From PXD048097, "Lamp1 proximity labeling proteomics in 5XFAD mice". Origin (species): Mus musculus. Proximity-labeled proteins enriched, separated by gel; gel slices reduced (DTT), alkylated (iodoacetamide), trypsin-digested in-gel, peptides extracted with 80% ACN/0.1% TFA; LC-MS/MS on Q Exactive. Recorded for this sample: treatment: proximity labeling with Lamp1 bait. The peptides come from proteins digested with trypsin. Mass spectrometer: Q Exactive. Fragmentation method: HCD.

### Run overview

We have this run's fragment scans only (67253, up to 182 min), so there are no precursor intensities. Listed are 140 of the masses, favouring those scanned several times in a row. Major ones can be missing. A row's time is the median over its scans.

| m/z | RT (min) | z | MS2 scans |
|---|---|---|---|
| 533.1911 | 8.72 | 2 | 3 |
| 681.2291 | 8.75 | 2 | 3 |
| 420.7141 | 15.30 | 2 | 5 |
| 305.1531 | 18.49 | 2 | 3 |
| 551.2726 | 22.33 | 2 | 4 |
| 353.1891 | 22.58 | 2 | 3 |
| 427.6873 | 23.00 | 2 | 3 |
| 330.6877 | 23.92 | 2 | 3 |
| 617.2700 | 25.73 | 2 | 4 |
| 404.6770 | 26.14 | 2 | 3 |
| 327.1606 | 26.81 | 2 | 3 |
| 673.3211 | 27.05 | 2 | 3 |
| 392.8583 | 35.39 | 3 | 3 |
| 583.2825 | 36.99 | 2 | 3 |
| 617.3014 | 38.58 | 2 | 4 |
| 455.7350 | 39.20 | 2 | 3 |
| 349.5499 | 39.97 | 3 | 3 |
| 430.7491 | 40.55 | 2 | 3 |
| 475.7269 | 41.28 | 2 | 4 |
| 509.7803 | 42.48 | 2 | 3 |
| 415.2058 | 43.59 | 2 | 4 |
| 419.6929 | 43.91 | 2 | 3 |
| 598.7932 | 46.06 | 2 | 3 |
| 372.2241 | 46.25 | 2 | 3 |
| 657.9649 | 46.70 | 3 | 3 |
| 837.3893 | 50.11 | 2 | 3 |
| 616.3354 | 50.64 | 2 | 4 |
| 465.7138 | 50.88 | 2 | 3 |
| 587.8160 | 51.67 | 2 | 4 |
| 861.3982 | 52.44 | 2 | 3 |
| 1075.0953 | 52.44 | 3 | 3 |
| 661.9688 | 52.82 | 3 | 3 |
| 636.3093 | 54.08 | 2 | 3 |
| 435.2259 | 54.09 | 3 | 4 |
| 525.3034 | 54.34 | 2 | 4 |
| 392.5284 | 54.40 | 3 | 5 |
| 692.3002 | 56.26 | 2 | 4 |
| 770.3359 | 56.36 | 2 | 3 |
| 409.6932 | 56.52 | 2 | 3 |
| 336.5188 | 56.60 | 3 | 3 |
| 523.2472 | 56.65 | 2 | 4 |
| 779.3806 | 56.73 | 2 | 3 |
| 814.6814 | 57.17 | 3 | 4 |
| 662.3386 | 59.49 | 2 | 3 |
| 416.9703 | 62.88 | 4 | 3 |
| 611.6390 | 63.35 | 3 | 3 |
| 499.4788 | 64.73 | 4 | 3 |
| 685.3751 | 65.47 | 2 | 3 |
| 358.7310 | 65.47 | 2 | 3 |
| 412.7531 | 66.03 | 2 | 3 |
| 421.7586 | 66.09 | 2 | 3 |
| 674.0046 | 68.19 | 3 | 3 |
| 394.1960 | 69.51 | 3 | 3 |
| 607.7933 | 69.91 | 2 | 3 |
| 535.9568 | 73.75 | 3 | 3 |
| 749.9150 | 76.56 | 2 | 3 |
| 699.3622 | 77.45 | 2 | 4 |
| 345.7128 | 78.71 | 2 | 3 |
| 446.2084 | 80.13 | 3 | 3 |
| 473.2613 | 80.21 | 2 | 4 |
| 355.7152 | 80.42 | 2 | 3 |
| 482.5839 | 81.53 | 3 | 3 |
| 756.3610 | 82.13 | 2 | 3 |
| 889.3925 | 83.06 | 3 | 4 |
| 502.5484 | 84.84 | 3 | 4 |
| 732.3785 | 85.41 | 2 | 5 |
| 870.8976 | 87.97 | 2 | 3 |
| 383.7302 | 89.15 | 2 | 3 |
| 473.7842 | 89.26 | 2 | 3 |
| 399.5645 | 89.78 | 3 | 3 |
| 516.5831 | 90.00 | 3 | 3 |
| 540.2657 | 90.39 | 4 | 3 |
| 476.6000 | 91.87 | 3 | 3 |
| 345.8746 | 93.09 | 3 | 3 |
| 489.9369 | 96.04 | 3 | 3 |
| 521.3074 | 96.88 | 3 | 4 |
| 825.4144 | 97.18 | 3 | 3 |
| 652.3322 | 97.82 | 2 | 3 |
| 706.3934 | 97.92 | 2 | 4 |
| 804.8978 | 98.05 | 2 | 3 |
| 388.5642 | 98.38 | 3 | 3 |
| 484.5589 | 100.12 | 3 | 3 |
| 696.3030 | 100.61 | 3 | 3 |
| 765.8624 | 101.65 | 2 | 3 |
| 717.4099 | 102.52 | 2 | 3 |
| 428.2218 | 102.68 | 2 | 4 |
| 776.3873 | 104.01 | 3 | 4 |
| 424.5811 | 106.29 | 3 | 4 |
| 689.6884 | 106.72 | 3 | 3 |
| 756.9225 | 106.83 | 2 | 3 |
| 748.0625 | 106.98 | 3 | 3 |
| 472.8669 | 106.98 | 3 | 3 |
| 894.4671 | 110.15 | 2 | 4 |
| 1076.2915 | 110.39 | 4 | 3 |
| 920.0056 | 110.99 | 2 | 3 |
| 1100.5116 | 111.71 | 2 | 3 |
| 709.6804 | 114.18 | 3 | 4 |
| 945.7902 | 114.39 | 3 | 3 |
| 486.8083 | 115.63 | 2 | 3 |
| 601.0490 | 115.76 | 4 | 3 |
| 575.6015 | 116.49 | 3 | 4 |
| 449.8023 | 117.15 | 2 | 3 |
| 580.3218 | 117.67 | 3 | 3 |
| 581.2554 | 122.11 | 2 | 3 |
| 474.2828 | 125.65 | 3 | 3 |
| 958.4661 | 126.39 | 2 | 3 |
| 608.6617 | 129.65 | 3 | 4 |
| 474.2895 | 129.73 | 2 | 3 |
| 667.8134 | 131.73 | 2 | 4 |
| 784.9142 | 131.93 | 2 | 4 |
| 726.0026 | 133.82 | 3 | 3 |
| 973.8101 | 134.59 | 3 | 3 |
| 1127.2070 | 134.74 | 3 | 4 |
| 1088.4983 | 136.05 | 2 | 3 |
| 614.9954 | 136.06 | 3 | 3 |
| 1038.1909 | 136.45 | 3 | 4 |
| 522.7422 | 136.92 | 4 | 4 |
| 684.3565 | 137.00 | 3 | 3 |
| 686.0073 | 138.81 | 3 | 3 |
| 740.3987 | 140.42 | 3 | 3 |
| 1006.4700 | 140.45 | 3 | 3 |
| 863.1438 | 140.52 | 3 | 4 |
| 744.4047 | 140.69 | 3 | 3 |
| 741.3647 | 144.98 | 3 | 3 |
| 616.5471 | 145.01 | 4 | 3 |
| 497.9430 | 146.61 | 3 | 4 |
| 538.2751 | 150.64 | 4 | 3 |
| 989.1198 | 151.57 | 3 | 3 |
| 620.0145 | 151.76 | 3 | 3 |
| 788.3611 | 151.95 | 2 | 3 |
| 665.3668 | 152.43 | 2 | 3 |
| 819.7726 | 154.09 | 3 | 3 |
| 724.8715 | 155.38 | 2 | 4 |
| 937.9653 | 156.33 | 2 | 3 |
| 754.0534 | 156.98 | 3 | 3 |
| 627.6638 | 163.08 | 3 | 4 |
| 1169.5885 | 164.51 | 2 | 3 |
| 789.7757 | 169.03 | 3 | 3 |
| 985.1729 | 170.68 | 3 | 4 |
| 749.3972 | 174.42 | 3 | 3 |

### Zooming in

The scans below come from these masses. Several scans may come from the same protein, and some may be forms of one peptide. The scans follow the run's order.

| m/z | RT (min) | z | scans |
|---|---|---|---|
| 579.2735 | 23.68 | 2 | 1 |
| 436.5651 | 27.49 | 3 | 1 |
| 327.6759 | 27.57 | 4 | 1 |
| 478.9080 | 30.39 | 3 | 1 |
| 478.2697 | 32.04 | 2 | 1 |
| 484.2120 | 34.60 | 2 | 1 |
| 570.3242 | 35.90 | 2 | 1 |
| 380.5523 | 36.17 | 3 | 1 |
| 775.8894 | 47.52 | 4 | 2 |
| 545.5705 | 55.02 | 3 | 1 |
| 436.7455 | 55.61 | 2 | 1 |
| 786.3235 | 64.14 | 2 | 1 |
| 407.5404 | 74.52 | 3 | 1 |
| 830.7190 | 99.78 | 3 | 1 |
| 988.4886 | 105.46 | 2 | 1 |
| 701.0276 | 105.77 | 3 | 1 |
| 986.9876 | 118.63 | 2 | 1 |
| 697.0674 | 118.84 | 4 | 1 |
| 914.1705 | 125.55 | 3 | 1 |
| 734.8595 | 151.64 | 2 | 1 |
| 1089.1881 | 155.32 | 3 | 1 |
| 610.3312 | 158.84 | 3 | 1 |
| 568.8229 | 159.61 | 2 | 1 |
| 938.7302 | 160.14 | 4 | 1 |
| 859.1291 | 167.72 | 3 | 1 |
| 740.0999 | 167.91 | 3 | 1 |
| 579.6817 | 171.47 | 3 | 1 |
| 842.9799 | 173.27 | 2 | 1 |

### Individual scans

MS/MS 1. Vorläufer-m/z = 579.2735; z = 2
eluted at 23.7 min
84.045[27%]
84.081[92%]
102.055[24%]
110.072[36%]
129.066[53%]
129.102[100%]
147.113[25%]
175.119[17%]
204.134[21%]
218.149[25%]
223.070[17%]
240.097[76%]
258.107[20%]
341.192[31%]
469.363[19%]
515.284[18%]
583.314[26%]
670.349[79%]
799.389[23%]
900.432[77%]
Peptide: EQTESIEHGK - confident
Protein: Protein piccolo (Pclo, Q9QYX7)
Fragment annotation:
129.102 y1-H2O
84.081 imm. K-NH3
670.349 y6
900.432 y8
240.097 b2-H2O
110.072 imm. H
341.192 y3
84.045 imm. E-H2O
583.314 y5
147.113 y1
102.055 a1
799.389 y7
204.134 y2
258.107 b2

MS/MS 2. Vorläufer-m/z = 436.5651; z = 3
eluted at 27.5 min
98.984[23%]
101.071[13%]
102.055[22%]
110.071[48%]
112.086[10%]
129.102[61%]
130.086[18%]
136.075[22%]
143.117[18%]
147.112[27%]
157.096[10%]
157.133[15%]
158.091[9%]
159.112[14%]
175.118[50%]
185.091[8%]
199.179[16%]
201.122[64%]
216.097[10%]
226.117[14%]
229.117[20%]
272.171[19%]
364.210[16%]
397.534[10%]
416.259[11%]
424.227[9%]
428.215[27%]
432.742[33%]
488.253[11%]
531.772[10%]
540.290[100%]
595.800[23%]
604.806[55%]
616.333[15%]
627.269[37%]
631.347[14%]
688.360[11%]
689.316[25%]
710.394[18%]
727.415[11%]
Peptide: VESQHGIERPR - confident
Protein: Protein piccolo (Pclo, Q9QYX7)
Fragment annotation:
540.290 y9 2+
201.122 a2
604.806 y10 2+
175.118 y1
110.071 imm. H
432.742 y7 2+
595.800 y10-H2O 2+
102.055 imm. E
229.117 b2
272.171 y2
710.394 y6-NH3
364.210 y6 2+
101.071 imm. Q
727.415 y6
488.253 y8-NH3 2+
531.772 y9-NH3 2+
112.086 imm. R-NH3
216.097 internal SQ
424.227 y7-NH3 2+
158.091 y1-NH3

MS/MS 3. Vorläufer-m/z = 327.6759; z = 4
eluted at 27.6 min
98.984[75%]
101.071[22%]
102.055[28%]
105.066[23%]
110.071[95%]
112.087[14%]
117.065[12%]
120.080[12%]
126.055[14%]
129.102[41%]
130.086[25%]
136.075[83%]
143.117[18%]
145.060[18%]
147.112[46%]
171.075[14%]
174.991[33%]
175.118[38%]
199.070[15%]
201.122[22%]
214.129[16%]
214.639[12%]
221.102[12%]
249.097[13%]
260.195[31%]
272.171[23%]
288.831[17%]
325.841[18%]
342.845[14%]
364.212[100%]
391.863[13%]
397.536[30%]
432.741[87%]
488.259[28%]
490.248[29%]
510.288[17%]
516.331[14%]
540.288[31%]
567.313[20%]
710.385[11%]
The same neutral mass as scan 2, in a different charge state and at about the same time. The peaks in common include that scan's y1, y2, y6 2+, y7 2+ and y9 2+.
Peptide: VESQHGIERPR - confident
Protein: Protein piccolo (Pclo, Q9QYX7)
Fragment annotation:
364.212 y6 2+
110.071 imm. H
432.741 y7 2+
175.118 y1
540.288 y9 2+
102.055 imm. E
488.259 y8-NH3 2+
272.171 y2
101.071 imm. Q
201.122 a2
288.831 y7 3+
112.087 imm. R-NH3
214.639 y3 2+
710.385 y6-NH3

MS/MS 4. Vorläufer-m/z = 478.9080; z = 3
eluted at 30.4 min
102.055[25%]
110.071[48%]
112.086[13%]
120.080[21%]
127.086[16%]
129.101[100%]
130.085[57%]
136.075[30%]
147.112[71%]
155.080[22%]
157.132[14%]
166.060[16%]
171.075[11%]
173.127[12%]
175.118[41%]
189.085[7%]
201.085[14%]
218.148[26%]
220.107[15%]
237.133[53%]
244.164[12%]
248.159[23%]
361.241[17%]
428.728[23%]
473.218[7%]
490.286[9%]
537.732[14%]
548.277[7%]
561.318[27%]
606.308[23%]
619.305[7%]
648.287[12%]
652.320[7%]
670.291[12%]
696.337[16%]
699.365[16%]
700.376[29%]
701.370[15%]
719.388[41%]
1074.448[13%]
Peptide: DKREESEAELTK - probable
Protein: Protein piccolo (Pclo, Q9QYX7)
Fragment annotation:
129.101 y1-H2O
147.112 y1
130.085 y1-NH3
237.133 y4-NH3 2+
561.318 y5
102.055 imm. E
248.159 y2
361.241 y3
537.732 b9 2+
1074.448 b9
112.086 imm. R-NH3
490.286 y4
473.218 b8 2+

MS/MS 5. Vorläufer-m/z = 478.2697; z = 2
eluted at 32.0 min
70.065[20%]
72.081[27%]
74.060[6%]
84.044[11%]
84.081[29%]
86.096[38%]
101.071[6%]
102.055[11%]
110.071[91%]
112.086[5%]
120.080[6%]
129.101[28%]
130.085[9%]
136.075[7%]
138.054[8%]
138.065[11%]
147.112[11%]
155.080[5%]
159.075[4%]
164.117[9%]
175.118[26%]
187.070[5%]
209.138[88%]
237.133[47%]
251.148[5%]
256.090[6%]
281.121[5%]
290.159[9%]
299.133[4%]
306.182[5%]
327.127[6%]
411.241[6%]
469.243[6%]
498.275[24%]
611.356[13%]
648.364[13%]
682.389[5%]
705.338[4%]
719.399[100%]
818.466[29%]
Peptide: HVAATSLTR - confident
Protein: Huntingtin (Htt, P42859)
Fragment annotation:
719.399 y7
110.071 imm. H
209.138 a2
237.133 b2
86.096 imm. L/I
818.466 y8
72.081 imm. V
175.118 y1
648.364 y6
290.159 b3-H2O
74.060 imm. T
112.086 imm. R-NH3

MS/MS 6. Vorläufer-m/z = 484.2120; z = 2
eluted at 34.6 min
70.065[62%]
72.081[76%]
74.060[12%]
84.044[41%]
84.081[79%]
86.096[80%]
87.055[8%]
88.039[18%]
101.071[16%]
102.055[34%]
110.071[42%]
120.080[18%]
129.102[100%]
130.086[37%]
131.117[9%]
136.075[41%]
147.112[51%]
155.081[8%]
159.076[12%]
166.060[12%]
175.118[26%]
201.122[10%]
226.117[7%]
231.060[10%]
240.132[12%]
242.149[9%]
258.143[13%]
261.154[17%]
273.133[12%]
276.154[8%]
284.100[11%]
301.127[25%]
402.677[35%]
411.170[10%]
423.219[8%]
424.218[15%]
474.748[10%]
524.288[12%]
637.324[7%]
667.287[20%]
Peptide: YHEDFEK - confident
Protein: LIM zinc-binding domain-containing Nebulette (Nebl, Q9DC07)
Fragment annotation:
129.102 y1-H2O
84.081 imm. K-NH3
147.112 y1
110.071 imm. H
136.075 imm. Y
84.044 imm. E-H2O
130.086 y1-NH3
402.677 y6 2+
102.055 imm. E
301.127 b2
667.287 y5
88.039 imm. D
120.080 imm. F
258.143 y2-H2O
273.133 a2
276.154 y2
423.219 y3

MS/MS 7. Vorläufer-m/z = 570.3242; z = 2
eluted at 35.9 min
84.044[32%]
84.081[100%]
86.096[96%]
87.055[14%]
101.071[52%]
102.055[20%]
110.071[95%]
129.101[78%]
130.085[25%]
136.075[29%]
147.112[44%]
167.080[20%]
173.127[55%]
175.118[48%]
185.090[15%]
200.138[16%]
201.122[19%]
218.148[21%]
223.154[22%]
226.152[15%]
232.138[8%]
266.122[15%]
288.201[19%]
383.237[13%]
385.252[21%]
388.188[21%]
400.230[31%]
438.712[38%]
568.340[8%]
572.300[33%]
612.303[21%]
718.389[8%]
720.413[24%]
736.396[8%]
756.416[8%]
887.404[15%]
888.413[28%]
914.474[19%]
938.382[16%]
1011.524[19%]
Peptide: KPSAALPEQAK - confident
Protein: Protein piccolo (Pclo, Q9QYX7)
Fragment annotation:
84.081 imm. K-NH3
86.096 imm. L/I
129.101 y1-H2O
101.071 imm. Q
147.112 y1
572.300 y5
84.044 imm. E-H2O
130.085 y1-NH3
218.148 y2
102.055 imm. E
201.122 y2-NH3
200.138 y2-H2O
226.152 b2
568.340 b6
756.416 y7

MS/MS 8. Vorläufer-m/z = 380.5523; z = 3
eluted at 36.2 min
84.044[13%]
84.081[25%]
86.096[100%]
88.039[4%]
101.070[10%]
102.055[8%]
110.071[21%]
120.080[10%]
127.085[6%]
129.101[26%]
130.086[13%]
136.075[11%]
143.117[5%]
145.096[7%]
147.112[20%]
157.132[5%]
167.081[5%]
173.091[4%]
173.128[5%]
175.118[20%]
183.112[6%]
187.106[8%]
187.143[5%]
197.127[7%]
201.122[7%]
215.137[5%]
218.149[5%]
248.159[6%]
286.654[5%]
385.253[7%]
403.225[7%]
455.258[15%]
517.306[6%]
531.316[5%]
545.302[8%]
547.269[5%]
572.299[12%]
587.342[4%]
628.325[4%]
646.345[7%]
Same neutral mass as scan 7, at another charge and at about the same time. Shared peaks include that scan's y1, y2 and y5.
Peptide: KPSAALPEQAK - probable
Protein: Protein piccolo (Pclo, Q9QYX7)
Fragment annotation:
86.096 imm. L/I
129.101 y1-H2O
84.081 imm. K-NH3
147.112 y1
455.258 b5
130.086 y1-NH3
84.044 imm. E-H2O
572.299 y5
101.070 imm. Q
102.055 imm. E
201.122 y2-NH3
286.654 y5 2+
218.149 y2

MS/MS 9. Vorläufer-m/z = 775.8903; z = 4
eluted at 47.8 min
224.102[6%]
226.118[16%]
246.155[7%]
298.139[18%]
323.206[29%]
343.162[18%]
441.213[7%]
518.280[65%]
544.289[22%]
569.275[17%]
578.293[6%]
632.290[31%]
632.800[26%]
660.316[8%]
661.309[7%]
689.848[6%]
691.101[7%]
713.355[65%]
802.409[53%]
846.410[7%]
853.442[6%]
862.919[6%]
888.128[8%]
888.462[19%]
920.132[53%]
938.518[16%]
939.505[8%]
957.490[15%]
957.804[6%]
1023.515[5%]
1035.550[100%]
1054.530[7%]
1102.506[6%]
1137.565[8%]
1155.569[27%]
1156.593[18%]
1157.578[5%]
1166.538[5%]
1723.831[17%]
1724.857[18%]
Peptide: GSPTPSGTRPTTGQATPQSQQPPKPPEQSR - possible
Protein: Protein piccolo (Pclo, Q9QYX7), if the peptide is right
Fragment annotation:
1035.550 y9
518.280 y9 2+
713.355 y6
802.409 y14 2+
920.132 y26 3+
323.206 internal PPK
888.462 y16 2+
343.162 b4
938.518 y8
226.118 internal PQ
224.102 b3-H2O
689.848 y12 2+

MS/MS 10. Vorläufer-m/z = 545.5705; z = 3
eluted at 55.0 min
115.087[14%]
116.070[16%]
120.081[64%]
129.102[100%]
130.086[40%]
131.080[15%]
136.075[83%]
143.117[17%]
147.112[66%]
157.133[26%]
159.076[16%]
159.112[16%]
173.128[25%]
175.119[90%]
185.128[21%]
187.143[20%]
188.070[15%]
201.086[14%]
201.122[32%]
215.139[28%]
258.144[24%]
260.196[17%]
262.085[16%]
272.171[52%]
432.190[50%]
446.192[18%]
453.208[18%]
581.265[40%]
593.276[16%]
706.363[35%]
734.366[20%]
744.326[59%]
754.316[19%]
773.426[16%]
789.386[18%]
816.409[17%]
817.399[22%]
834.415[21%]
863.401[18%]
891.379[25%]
Peptide: FGYRDDHYQYDR - probable
Protein: Protein piccolo (Pclo, Q9QYX7)
Fragment annotation:
175.119 y1
136.075 imm. Y
120.081 imm. F
744.326 y5
432.190 y6-H2O 2+
581.265 y4
891.379 b7
754.316 b6
446.192 b7 2+
453.208 y3
Looks chimeric with: SGLQLEETSK/2 at m/z 546.29, with y1 147.112, b3 258.144, y5 593.276, y6 706.363, y7 834.415

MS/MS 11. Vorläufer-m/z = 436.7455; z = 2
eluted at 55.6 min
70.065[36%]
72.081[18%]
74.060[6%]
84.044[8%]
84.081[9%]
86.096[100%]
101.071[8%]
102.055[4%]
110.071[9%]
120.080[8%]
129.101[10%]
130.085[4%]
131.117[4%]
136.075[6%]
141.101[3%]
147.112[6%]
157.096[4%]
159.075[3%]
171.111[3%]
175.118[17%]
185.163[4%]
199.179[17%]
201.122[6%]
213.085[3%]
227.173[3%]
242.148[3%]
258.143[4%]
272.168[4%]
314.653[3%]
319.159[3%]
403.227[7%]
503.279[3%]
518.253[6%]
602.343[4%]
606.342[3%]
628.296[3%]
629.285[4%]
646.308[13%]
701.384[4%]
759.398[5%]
Peptide: ILQDIDR - confident
Protein: Protein piccolo (Pclo, Q9QYX7) (or a close relative)
Fragment annotation:
86.096 imm. L/I
199.179 a2
175.118 y1
646.308 y5
84.044 imm. Q-NH3
101.071 imm. Q
403.227 y3
518.253 y4
759.398 y6
629.285 y5-NH3
242.148 internal LQ
227.173 b2
628.296 y5-H2O
314.653 y5-H2O 2+

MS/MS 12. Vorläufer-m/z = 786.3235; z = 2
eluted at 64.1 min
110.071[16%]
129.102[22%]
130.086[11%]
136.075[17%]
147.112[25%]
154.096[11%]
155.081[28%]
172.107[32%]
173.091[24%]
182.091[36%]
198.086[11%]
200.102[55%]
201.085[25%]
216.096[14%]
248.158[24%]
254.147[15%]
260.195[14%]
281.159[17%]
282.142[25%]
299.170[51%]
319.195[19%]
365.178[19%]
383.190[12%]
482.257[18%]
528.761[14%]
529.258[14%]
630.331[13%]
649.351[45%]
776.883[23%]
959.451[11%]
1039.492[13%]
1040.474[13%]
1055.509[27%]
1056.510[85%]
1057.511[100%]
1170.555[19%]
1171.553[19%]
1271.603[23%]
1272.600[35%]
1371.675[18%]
Peptide: AEEDSM(ox)EDPYELK - probable
Protein: Protein piccolo (Pclo, Q9QYX7)
Fragment annotation:
649.351 y5
201.085 b2
147.112 y1
173.091 a2
129.102 y1-H2O
136.075 imm. Y
260.195 y2
130.086 y1-NH3

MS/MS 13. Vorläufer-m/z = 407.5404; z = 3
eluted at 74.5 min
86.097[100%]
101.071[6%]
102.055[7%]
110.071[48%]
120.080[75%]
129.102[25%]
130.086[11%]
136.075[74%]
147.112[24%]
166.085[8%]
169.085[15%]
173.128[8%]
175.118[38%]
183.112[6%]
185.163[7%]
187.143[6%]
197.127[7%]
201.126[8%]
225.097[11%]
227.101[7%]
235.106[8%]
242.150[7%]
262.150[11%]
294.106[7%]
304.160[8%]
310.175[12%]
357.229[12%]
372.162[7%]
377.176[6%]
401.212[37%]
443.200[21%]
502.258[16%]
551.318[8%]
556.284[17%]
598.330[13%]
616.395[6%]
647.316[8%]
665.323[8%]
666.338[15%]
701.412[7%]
Peptide: HSFALYTPER - confident
Protein: Tectonin beta-propeller repeat-containing protein 1 (Tecpr1, Q80VP0)
Fragment annotation:
86.097 imm. L/I
120.080 imm. F
136.075 imm. Y
110.071 imm. H
175.118 y1
401.212 y3
443.200 b4
556.284 b5
502.258 y4
225.097 b2
665.323 y5
647.316 y5-H2O
304.160 y2
235.106 internal SF
227.101 internal PE
102.055 imm. E
372.162 b3

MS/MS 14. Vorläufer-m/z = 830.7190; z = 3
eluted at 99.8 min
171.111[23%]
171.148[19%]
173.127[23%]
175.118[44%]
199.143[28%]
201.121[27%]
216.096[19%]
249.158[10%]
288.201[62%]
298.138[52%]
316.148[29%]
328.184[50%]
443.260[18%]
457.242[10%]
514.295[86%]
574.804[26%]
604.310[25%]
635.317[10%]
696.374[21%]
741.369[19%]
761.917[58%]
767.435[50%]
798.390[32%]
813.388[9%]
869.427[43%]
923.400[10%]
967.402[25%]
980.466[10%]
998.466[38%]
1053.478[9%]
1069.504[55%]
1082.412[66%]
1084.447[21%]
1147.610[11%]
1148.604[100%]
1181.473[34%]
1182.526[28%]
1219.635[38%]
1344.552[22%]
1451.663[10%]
Peptide: GIGGM(ox)KPSM(ox)SDTNLAEAGHFFYK - probable
Protein: Protein piccolo (Pclo, Q9QYX7)
Fragment annotation:
1069.504 y9
869.427 y7
998.466 y8
798.390 y6
604.310 y4
171.111 b2
741.369 y5
457.242 y3
980.466 y8-H2O

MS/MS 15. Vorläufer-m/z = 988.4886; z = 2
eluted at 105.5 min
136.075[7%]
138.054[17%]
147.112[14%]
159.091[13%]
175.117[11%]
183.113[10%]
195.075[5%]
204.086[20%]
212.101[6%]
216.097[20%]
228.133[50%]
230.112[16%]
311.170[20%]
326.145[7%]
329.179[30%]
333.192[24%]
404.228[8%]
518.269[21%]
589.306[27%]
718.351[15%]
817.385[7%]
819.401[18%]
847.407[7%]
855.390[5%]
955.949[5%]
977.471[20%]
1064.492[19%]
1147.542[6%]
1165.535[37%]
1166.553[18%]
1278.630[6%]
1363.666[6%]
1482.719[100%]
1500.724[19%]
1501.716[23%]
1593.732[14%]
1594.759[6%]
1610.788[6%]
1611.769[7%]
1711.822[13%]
Peptide: not identified

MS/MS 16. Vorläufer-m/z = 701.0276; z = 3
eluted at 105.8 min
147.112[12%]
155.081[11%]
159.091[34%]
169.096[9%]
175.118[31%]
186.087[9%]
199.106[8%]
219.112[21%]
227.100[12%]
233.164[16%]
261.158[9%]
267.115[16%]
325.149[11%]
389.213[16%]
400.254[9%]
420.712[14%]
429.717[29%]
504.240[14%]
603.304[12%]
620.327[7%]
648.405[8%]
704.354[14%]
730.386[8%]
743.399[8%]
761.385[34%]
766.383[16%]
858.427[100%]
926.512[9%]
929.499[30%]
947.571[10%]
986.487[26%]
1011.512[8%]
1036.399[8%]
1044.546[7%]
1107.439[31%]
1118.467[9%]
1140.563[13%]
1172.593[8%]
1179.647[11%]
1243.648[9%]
Peptide: KYLVGAEPAWGAPGTVDVDR - confident
Protein: Mitochondrial-processing peptidase subunit alpha (Pmpca, Q9DC61)
Fragment annotation:
858.427 y8
761.385 y7
159.091 imm. W
175.118 y1
929.499 b9
429.717 y8 2+
986.487 y10
389.213 y3
420.712 y8-H2O 2+
504.240 y4
704.354 y6
603.304 y5
227.100 internal EP
155.081 internal PG
1243.648 b12
169.096 internal PA
199.106 internal EP-CO
1172.593 b11
743.399 b7-H2O

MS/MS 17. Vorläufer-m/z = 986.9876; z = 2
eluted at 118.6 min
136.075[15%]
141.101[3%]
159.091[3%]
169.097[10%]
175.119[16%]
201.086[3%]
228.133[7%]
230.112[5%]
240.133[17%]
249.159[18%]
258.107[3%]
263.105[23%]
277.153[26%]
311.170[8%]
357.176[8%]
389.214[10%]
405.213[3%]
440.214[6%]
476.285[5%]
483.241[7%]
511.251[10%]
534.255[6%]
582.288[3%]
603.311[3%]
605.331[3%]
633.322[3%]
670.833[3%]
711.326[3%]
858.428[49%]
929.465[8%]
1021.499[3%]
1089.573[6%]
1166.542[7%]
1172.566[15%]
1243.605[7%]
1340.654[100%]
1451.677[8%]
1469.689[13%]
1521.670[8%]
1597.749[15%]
Relative to scan 16, the neutral mass is about 128.10 Da lighter. Recurring here: that scan's y1, y3, y5 and y8.
Peptide: YLVGAEPAWGAPGTVDVDR - confident
Protein: Mitochondrial-processing peptidase subunit alpha (Pmpca, Q9DC61)
Fragment annotation:
1340.654 y13
858.428 y8
277.153 b2
249.159 a2
175.119 y1
1597.749 y16
136.075 imm. Y
1172.566 y11
1469.689 y14
169.097 internal PA
389.214 y3
1451.677 y14-H2O
357.176 internal VGAE
929.465 y9
228.133 internal VGA
1243.605 y12
670.833 y13 2+
141.101 internal PA-CO
201.086 internal AE
605.331 a6
258.107 internal GAE
633.322 b6
159.091 imm. W
603.311 y5

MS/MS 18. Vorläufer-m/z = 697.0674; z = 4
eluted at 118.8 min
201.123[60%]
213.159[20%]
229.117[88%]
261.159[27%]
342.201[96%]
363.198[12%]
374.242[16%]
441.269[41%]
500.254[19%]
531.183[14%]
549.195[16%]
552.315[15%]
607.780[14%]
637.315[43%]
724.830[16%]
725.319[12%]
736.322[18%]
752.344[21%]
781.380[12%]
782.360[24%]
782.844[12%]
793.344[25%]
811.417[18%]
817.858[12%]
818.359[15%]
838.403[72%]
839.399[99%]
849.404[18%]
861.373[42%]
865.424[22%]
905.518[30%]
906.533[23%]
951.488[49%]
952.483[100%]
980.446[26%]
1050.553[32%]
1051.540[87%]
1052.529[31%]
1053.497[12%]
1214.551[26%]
Peptide: SSM(ox)ASSPISSISADSFYADIDHHTSR - probable
Protein: Protein piccolo (Pclo, Q9QYX7)
Fragment annotation:
637.315 y5
861.373 y15 2+
1214.551 y10
980.446 y8
865.424 y7
752.344 y6
500.254 y4
724.830 y12 2+
549.195 b6-H2O
818.359 y14 2+ iso1
607.780 y10 2+
817.858 y14 2+
363.198 y3
Looks chimeric with: DIIVIGNDITYR/2 at m/z 696.38, with b2 229.117, b3 342.201, b4 441.269, y4 552.315, y6 781.380, y7 838.403, y8 951.488, y9 1050.553

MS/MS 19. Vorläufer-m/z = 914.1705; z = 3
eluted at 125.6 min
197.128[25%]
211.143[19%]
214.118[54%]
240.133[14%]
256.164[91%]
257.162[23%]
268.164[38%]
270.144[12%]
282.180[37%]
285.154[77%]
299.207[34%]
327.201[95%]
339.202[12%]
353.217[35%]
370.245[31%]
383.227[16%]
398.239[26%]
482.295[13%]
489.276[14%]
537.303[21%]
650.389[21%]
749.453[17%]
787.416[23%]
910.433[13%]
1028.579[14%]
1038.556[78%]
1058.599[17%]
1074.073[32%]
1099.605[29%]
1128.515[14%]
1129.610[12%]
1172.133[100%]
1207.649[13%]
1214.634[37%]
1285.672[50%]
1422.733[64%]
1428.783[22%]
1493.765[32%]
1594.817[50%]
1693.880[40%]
Peptide: LAAAAPVAPTAIVTAHADAIPTVEATAAR - confident
Protein: Protein piccolo (Pclo, Q9QYX7)
Fragment annotation:
1172.133 y24 2+
327.201 b4
256.164 b3
1038.556 y21 2+
285.154 internal AAAA
1422.733 y14
214.118 internal AAA
1285.672 y13
1594.817 y16
1693.880 y17
268.164 internal APV
282.180 internal AIP
1214.634 y12
299.207 a4
1074.073 y22 2+
1493.765 y15
370.245 a5
1099.605 y11
398.239 b5
197.128 internal PV
537.303 internal PVAPTA
211.143 internal IP
383.227 internal PTAI
489.276 y5
240.133 internal AAP
1028.579 y10
482.295 internal PTAIV
1207.649 y25 2+
270.144 internal APT
339.202 internal AAPV

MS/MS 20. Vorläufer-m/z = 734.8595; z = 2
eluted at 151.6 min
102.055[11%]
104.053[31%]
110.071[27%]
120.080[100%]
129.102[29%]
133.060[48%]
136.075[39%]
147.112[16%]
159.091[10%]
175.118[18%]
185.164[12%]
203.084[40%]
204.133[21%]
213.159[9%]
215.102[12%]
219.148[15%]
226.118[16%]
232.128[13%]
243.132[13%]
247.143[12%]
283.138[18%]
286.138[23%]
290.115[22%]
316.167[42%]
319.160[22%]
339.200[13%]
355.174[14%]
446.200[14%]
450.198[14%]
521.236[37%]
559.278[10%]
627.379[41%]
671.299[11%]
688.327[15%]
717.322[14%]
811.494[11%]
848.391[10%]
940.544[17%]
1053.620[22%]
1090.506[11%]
Peptide: TGMLPANYIEFVN - probable
Protein: LIM zinc-binding domain-containing Nebulette (Nebl, Q9DC07)
Fragment annotation:
120.080 imm. F
133.060 y1
136.075 imm. Y
104.053 imm. M
290.115 b3
283.138 internal PAN
688.327 internal PANYIE
446.200 internal PANY
232.128 y2
215.102 y2-NH3
102.055 imm. E
848.391 b8

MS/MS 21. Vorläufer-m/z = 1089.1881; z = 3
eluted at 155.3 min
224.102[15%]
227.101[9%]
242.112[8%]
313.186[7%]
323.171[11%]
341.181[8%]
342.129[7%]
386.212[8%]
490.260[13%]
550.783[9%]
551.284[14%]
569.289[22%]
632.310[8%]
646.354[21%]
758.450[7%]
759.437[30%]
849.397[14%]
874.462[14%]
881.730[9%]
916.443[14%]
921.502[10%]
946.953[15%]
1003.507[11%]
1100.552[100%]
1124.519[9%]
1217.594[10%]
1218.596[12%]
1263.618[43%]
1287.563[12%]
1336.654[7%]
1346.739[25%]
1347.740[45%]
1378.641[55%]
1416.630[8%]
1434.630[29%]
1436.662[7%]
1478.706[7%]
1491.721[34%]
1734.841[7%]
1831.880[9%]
Peptide: FKDSEEISSTYFPGSVIDYPEDIGVSLDR - confident
Protein: Protein piccolo (Pclo, Q9QYX7)
Fragment annotation:
1100.552 y10
1378.641 y12
1263.618 y11
1491.721 y13
759.437 y7
1434.630 b12
569.289 internal PGSVID
646.354 y6
224.102 internal PGS-H2O
916.443 y17 2+
849.397 b7
874.462 y8
490.260 y4
1287.563 b11
1003.507 y9
1124.519 b10
227.101 internal PE
550.783 y10 2+
1831.880 y17
341.181 internal PGSV
632.310 y11 2+
1416.630 b12-H2O
242.112 internal PGS
1734.841 y16
342.129 internal PED

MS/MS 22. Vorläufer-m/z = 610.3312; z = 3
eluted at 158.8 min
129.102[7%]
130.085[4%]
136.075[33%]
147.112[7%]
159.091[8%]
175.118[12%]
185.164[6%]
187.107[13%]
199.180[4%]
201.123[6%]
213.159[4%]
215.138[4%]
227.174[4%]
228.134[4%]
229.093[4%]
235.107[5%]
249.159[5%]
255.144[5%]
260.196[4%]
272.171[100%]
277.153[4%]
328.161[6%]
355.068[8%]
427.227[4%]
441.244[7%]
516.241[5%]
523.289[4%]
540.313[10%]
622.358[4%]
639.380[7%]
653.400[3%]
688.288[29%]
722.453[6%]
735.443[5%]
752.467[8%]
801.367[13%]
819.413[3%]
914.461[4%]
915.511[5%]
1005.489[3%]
Peptide: VLNNVVIYLLGDEDPR - confident
Protein: Huntingtin (Htt, P42859)
Fragment annotation:
272.171 y2
136.075 imm. Y
688.288 y6
801.367 y7
175.118 y1
540.313 b5
752.467 b7
639.380 b6
441.244 b4
328.161 internal NNV
185.164 a2
255.144 y2-NH3
249.159 internal IY-CO
735.443 b7-NH3
516.241 y4
199.180 internal LL-CO
523.289 b5-NH3
914.461 y8
227.174 internal LL
622.358 b6-NH3
277.153 internal IY
229.093 internal NN
228.134 internal LN
213.159 b2
427.227 internal NNVV

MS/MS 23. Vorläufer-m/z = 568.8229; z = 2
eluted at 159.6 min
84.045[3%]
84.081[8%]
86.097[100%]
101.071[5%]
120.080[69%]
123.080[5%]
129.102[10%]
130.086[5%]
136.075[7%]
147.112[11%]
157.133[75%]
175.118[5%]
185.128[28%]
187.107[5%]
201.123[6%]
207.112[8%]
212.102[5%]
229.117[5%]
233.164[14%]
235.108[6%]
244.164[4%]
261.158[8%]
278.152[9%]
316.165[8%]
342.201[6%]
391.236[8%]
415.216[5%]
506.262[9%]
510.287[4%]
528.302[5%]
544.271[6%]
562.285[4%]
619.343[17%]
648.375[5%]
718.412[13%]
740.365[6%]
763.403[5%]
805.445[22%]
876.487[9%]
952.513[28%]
Peptide: AIFSVLDLMK - confident
Protein: T-complex protein 11-like protein 1 (Tcp11l1, Q8BTG3)
Fragment annotation:
86.097 imm. L/I
157.133 a2
120.080 imm. F
185.128 b2
952.513 y8
805.445 y7
619.343 y5
233.164 internal IF-CO
718.412 y6
147.112 y1
129.102 y1-H2O
506.262 y4
278.152 y2
391.236 y3
84.081 imm. K-NH3
207.112 internal FS-CO
261.158 internal IF
235.108 internal FS
342.201 internal LDL
201.123 internal LD-CO
415.216 internal SVLD
187.107 internal SV
229.117 internal LD
130.086 y1-NH3

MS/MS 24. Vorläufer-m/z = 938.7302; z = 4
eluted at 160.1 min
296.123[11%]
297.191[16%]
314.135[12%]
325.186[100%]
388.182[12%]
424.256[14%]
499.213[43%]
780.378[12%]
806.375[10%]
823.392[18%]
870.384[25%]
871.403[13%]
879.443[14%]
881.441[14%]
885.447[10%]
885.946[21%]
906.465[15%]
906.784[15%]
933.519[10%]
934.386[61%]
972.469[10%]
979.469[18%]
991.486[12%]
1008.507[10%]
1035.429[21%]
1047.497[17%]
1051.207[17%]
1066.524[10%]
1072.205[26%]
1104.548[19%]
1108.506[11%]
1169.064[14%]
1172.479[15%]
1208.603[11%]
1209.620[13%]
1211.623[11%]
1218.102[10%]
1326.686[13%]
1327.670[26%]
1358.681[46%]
Peptide: VIPNLPSEGQPALVEIHSLETLLQHTPEQEEM(ox)R as its M+1 isotope - probable
Protein: Protein transport protein Sec16A (Sec16a, E9QAT4)
Fragment annotation:
325.186 internal IPN
934.386 y7
1358.681 y23 2+
499.213 internal PSEGQ
1072.205 y28 3+
870.384 y14-NH3 2+
1035.429 y8
1047.497 y17 2+
1172.479 y9
424.256 b4
1326.686 y23-CH4SO 2+
314.135 internal PSE
296.123 internal PSE-H2O
1108.506 y9-CH4SO
1218.102 y20 2+

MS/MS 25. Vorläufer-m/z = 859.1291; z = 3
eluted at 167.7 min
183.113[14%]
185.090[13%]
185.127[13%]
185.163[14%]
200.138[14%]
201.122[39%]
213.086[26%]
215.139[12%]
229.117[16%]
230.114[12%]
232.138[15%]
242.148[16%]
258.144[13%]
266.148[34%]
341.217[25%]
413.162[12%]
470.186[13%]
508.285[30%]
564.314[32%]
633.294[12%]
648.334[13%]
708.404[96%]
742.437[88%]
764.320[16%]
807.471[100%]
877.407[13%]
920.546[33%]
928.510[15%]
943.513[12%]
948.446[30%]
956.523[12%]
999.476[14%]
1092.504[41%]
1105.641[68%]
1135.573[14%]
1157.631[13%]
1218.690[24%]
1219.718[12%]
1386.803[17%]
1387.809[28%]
Peptide: FFGPDAEISQPPALGQLVSLYLGR - probable
Protein: Ribosome quality control complex subunit TCF25 (Tcf25, Q8R3L2)
Fragment annotation:
807.471 y7
708.404 y6
742.437 y14 2+
1105.641 y10
1092.504 b10
201.122 internal IS
266.148 internal PPA
920.546 y8
564.314 internal PPALGQ
508.285 y4
1387.809 y13 iso1
213.086 internal PD
341.217 internal QLV
1386.803 y13
242.148 internal QL
764.320 b7
232.138 y2
183.113 internal IS-H2O
185.090 internal PD-CO
185.127 internal AL
877.407 b8
413.162 internal PDAE

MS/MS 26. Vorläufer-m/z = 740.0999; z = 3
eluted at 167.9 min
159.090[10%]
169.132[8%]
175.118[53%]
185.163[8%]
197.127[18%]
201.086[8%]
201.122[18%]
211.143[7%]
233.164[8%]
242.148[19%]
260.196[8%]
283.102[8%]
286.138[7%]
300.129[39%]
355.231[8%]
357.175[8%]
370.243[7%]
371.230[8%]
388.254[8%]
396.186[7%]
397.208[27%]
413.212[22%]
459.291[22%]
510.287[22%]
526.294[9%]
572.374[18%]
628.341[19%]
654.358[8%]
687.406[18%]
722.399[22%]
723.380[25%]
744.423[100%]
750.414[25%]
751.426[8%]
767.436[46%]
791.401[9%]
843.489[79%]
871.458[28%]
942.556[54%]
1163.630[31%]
Peptide: NGQLIQLPVAEIVVGDIAQIK - confident
Protein: Plasma membrane calcium-transporting ATPase 4 (Atp2b4, Q6Q477)
Fragment annotation:
744.423 y7
843.489 y8
942.556 y9
767.436 b7
300.129 b3
1163.630 b11
397.208 internal PVAE
750.414 b7-NH3
459.291 y4
413.212 b4
510.287 internal PVAEI
242.148 internal QL
687.406 y6
197.127 internal PV
572.374 y5
526.294 b5
388.254 y3
355.231 internal QLI
654.358 b6
371.230 y3-NH3
201.086 internal AE
169.132 internal PV-CO
260.196 y2
357.175 internal GDIA
283.102 b3-NH3
396.186 b4-NH3
286.138 internal GDI
211.143 internal LP
370.243 y3-H2O

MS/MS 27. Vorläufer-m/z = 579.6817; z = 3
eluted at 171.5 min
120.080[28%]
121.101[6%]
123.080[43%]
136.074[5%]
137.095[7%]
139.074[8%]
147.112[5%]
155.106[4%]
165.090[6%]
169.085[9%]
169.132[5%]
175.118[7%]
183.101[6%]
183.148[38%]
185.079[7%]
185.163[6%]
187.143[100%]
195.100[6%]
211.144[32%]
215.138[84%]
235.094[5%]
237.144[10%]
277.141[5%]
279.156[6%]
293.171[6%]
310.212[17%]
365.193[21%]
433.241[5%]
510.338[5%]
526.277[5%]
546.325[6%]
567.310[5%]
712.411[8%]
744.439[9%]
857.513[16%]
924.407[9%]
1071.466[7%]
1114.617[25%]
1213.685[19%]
Peptide: TLVPLVEQLFSHLLK - confident
Protein: Huntingtin (Htt, P42859)
Fragment annotation:
187.143 y3 2+
215.138 b2
183.148 internal PL-CO
211.144 internal PL
120.080 imm. F
1114.617 y9
1213.685 y10
310.212 internal LVP
857.513 y7
744.439 y6
712.411 y12 2+
510.338 y4
147.112 y1
567.310 internal PLVEQ

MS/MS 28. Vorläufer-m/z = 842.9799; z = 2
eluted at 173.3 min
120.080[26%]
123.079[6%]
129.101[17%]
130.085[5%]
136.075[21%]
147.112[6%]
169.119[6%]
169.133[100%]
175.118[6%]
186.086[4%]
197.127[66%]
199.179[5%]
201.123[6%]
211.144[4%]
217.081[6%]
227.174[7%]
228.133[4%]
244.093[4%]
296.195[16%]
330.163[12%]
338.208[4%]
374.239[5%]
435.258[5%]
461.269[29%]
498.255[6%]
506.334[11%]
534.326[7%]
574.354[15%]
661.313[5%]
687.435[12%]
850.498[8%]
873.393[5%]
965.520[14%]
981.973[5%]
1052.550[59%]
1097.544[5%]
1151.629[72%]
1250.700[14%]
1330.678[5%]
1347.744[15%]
Peptide: (pyro)-QLIPVVSDYLLSNLK - confident
Protein: Huntingtin (Htt, P42859)
Fragment annotation:
1151.629 y10
197.127 a2
1052.550 y9
461.269 y4
136.075 imm. Y
129.101 y1-H2O
296.195 internal PVV
1347.744 y12
574.354 y5
1250.700 y11
965.520 y8
687.435 y6
506.334 a5
850.498 y7
534.326 b5
227.174 internal LI
147.112 y1
201.123 internal LS
498.255 internal PVVSD
199.179 internal LI-CO
130.085 y1-NH3
374.239 y3
661.313 internal PVVSDY
435.258 b4
228.133 internal NL
338.208 b3
211.144 internal IP

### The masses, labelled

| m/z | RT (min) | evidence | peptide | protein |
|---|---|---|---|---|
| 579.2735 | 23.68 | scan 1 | EQTESIEHGK | Pclo |
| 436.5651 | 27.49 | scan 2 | VESQHGIERPR | Pclo |
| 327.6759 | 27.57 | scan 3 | VESQHGIERPR | Pclo |
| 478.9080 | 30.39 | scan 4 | DKREESEAELTK | Pclo |
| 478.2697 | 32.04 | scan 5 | HVAATSLTR | Htt |
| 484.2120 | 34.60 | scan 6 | YHEDFEK | Nebl |
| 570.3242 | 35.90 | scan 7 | KPSAALPEQAK | Pclo |
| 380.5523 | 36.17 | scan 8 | KPSAALPEQAK | Pclo |
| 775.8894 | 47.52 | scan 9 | GSPTPSGTRPTTGQATPQSQQPPKPPEQSR (uncertain) | Pclo, if the peptide is right |
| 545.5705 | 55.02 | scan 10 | FGYRDDHYQYDR | Pclo |
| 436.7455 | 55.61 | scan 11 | ILQDIDR | Pclo (or a close relative) |
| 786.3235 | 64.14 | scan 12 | AEEDSM(ox)EDPYELK | Pclo |
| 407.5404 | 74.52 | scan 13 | HSFALYTPER | Tecpr1 |
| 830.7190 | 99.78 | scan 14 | GIGGM(ox)KPSM(ox)SDTNLAEAGHFFYK | Pclo |
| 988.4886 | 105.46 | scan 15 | unlabelled | - |
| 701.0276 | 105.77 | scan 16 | KYLVGAEPAWGAPGTVDVDR | Pmpca |
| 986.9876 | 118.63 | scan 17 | YLVGAEPAWGAPGTVDVDR | Pmpca |
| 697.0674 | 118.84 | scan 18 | SSM(ox)ASSPISSISADSFYADIDHHTSR | Pclo |
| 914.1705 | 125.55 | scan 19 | LAAAAPVAPTAIVTAHADAIPTVEATAAR | Pclo |
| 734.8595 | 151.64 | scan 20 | TGMLPANYIEFVN | Nebl |
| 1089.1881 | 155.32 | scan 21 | FKDSEEISSTYFPGSVIDYPEDIGVSLDR | Pclo |
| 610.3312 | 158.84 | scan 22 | VLNNVVIYLLGDEDPR | Htt |
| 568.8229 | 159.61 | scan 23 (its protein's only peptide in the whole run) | AIFSVLDLMK | Tcp11l1 (rests on one peptide) |
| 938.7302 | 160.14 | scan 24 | VIPNLPSEGQPALVEIHSLETLLQHTPEQEEM(ox)R as its M+1 isotope | Sec16a |
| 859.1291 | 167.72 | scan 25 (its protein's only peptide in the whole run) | FFGPDAEISQPPALGQLVSLYLGR | Tcf25 (rests on one peptide) |
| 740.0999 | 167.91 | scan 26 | NGQLIQLPVAEIVVGDIAQIK | Atp2b4 |
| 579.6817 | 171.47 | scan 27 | TLVPLVEQLFSHLLK | Htt |
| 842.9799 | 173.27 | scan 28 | (pyro)-QLIPVVSDYLLSNLK | Htt |

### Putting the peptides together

- Scans 1, 2, 3, 4, 7, 8, 10, 11, 12, 14, 18, 19 and 21: 11 peptides of Protein piccolo (Pclo, Q9QYX7). These scans cover residues 679-689, 2155-2183, 2255-2266, 2373-2401, 2896-2907, 2915-2937, 3690-3696, 3775-3785, 3947-3972, 4038-4050 and 4755-4764 of its 5068 residues. 1 of the peptides could also come from a close relative. Scan 9 may belong here too.
- Scans 5, 22, 27 and 28: 4 peptides of Huntingtin (Htt, P42859). These scans cover residues 887-902, 905-913, 1113-1127 and 2778-2792 of its 3119 residues.
- Scans 6 and 20: 2 peptides of LIM zinc-binding domain-containing Nebulette (Nebl, Q9DC07). These scans cover residues 122-128 and 258-270 of its 270 residues.
- Scans 16 and 17: 2 peptides of Mitochondrial-processing peptidase subunit alpha (Pmpca, Q9DC61). These scans cover residues 268-287 of its 524 residues.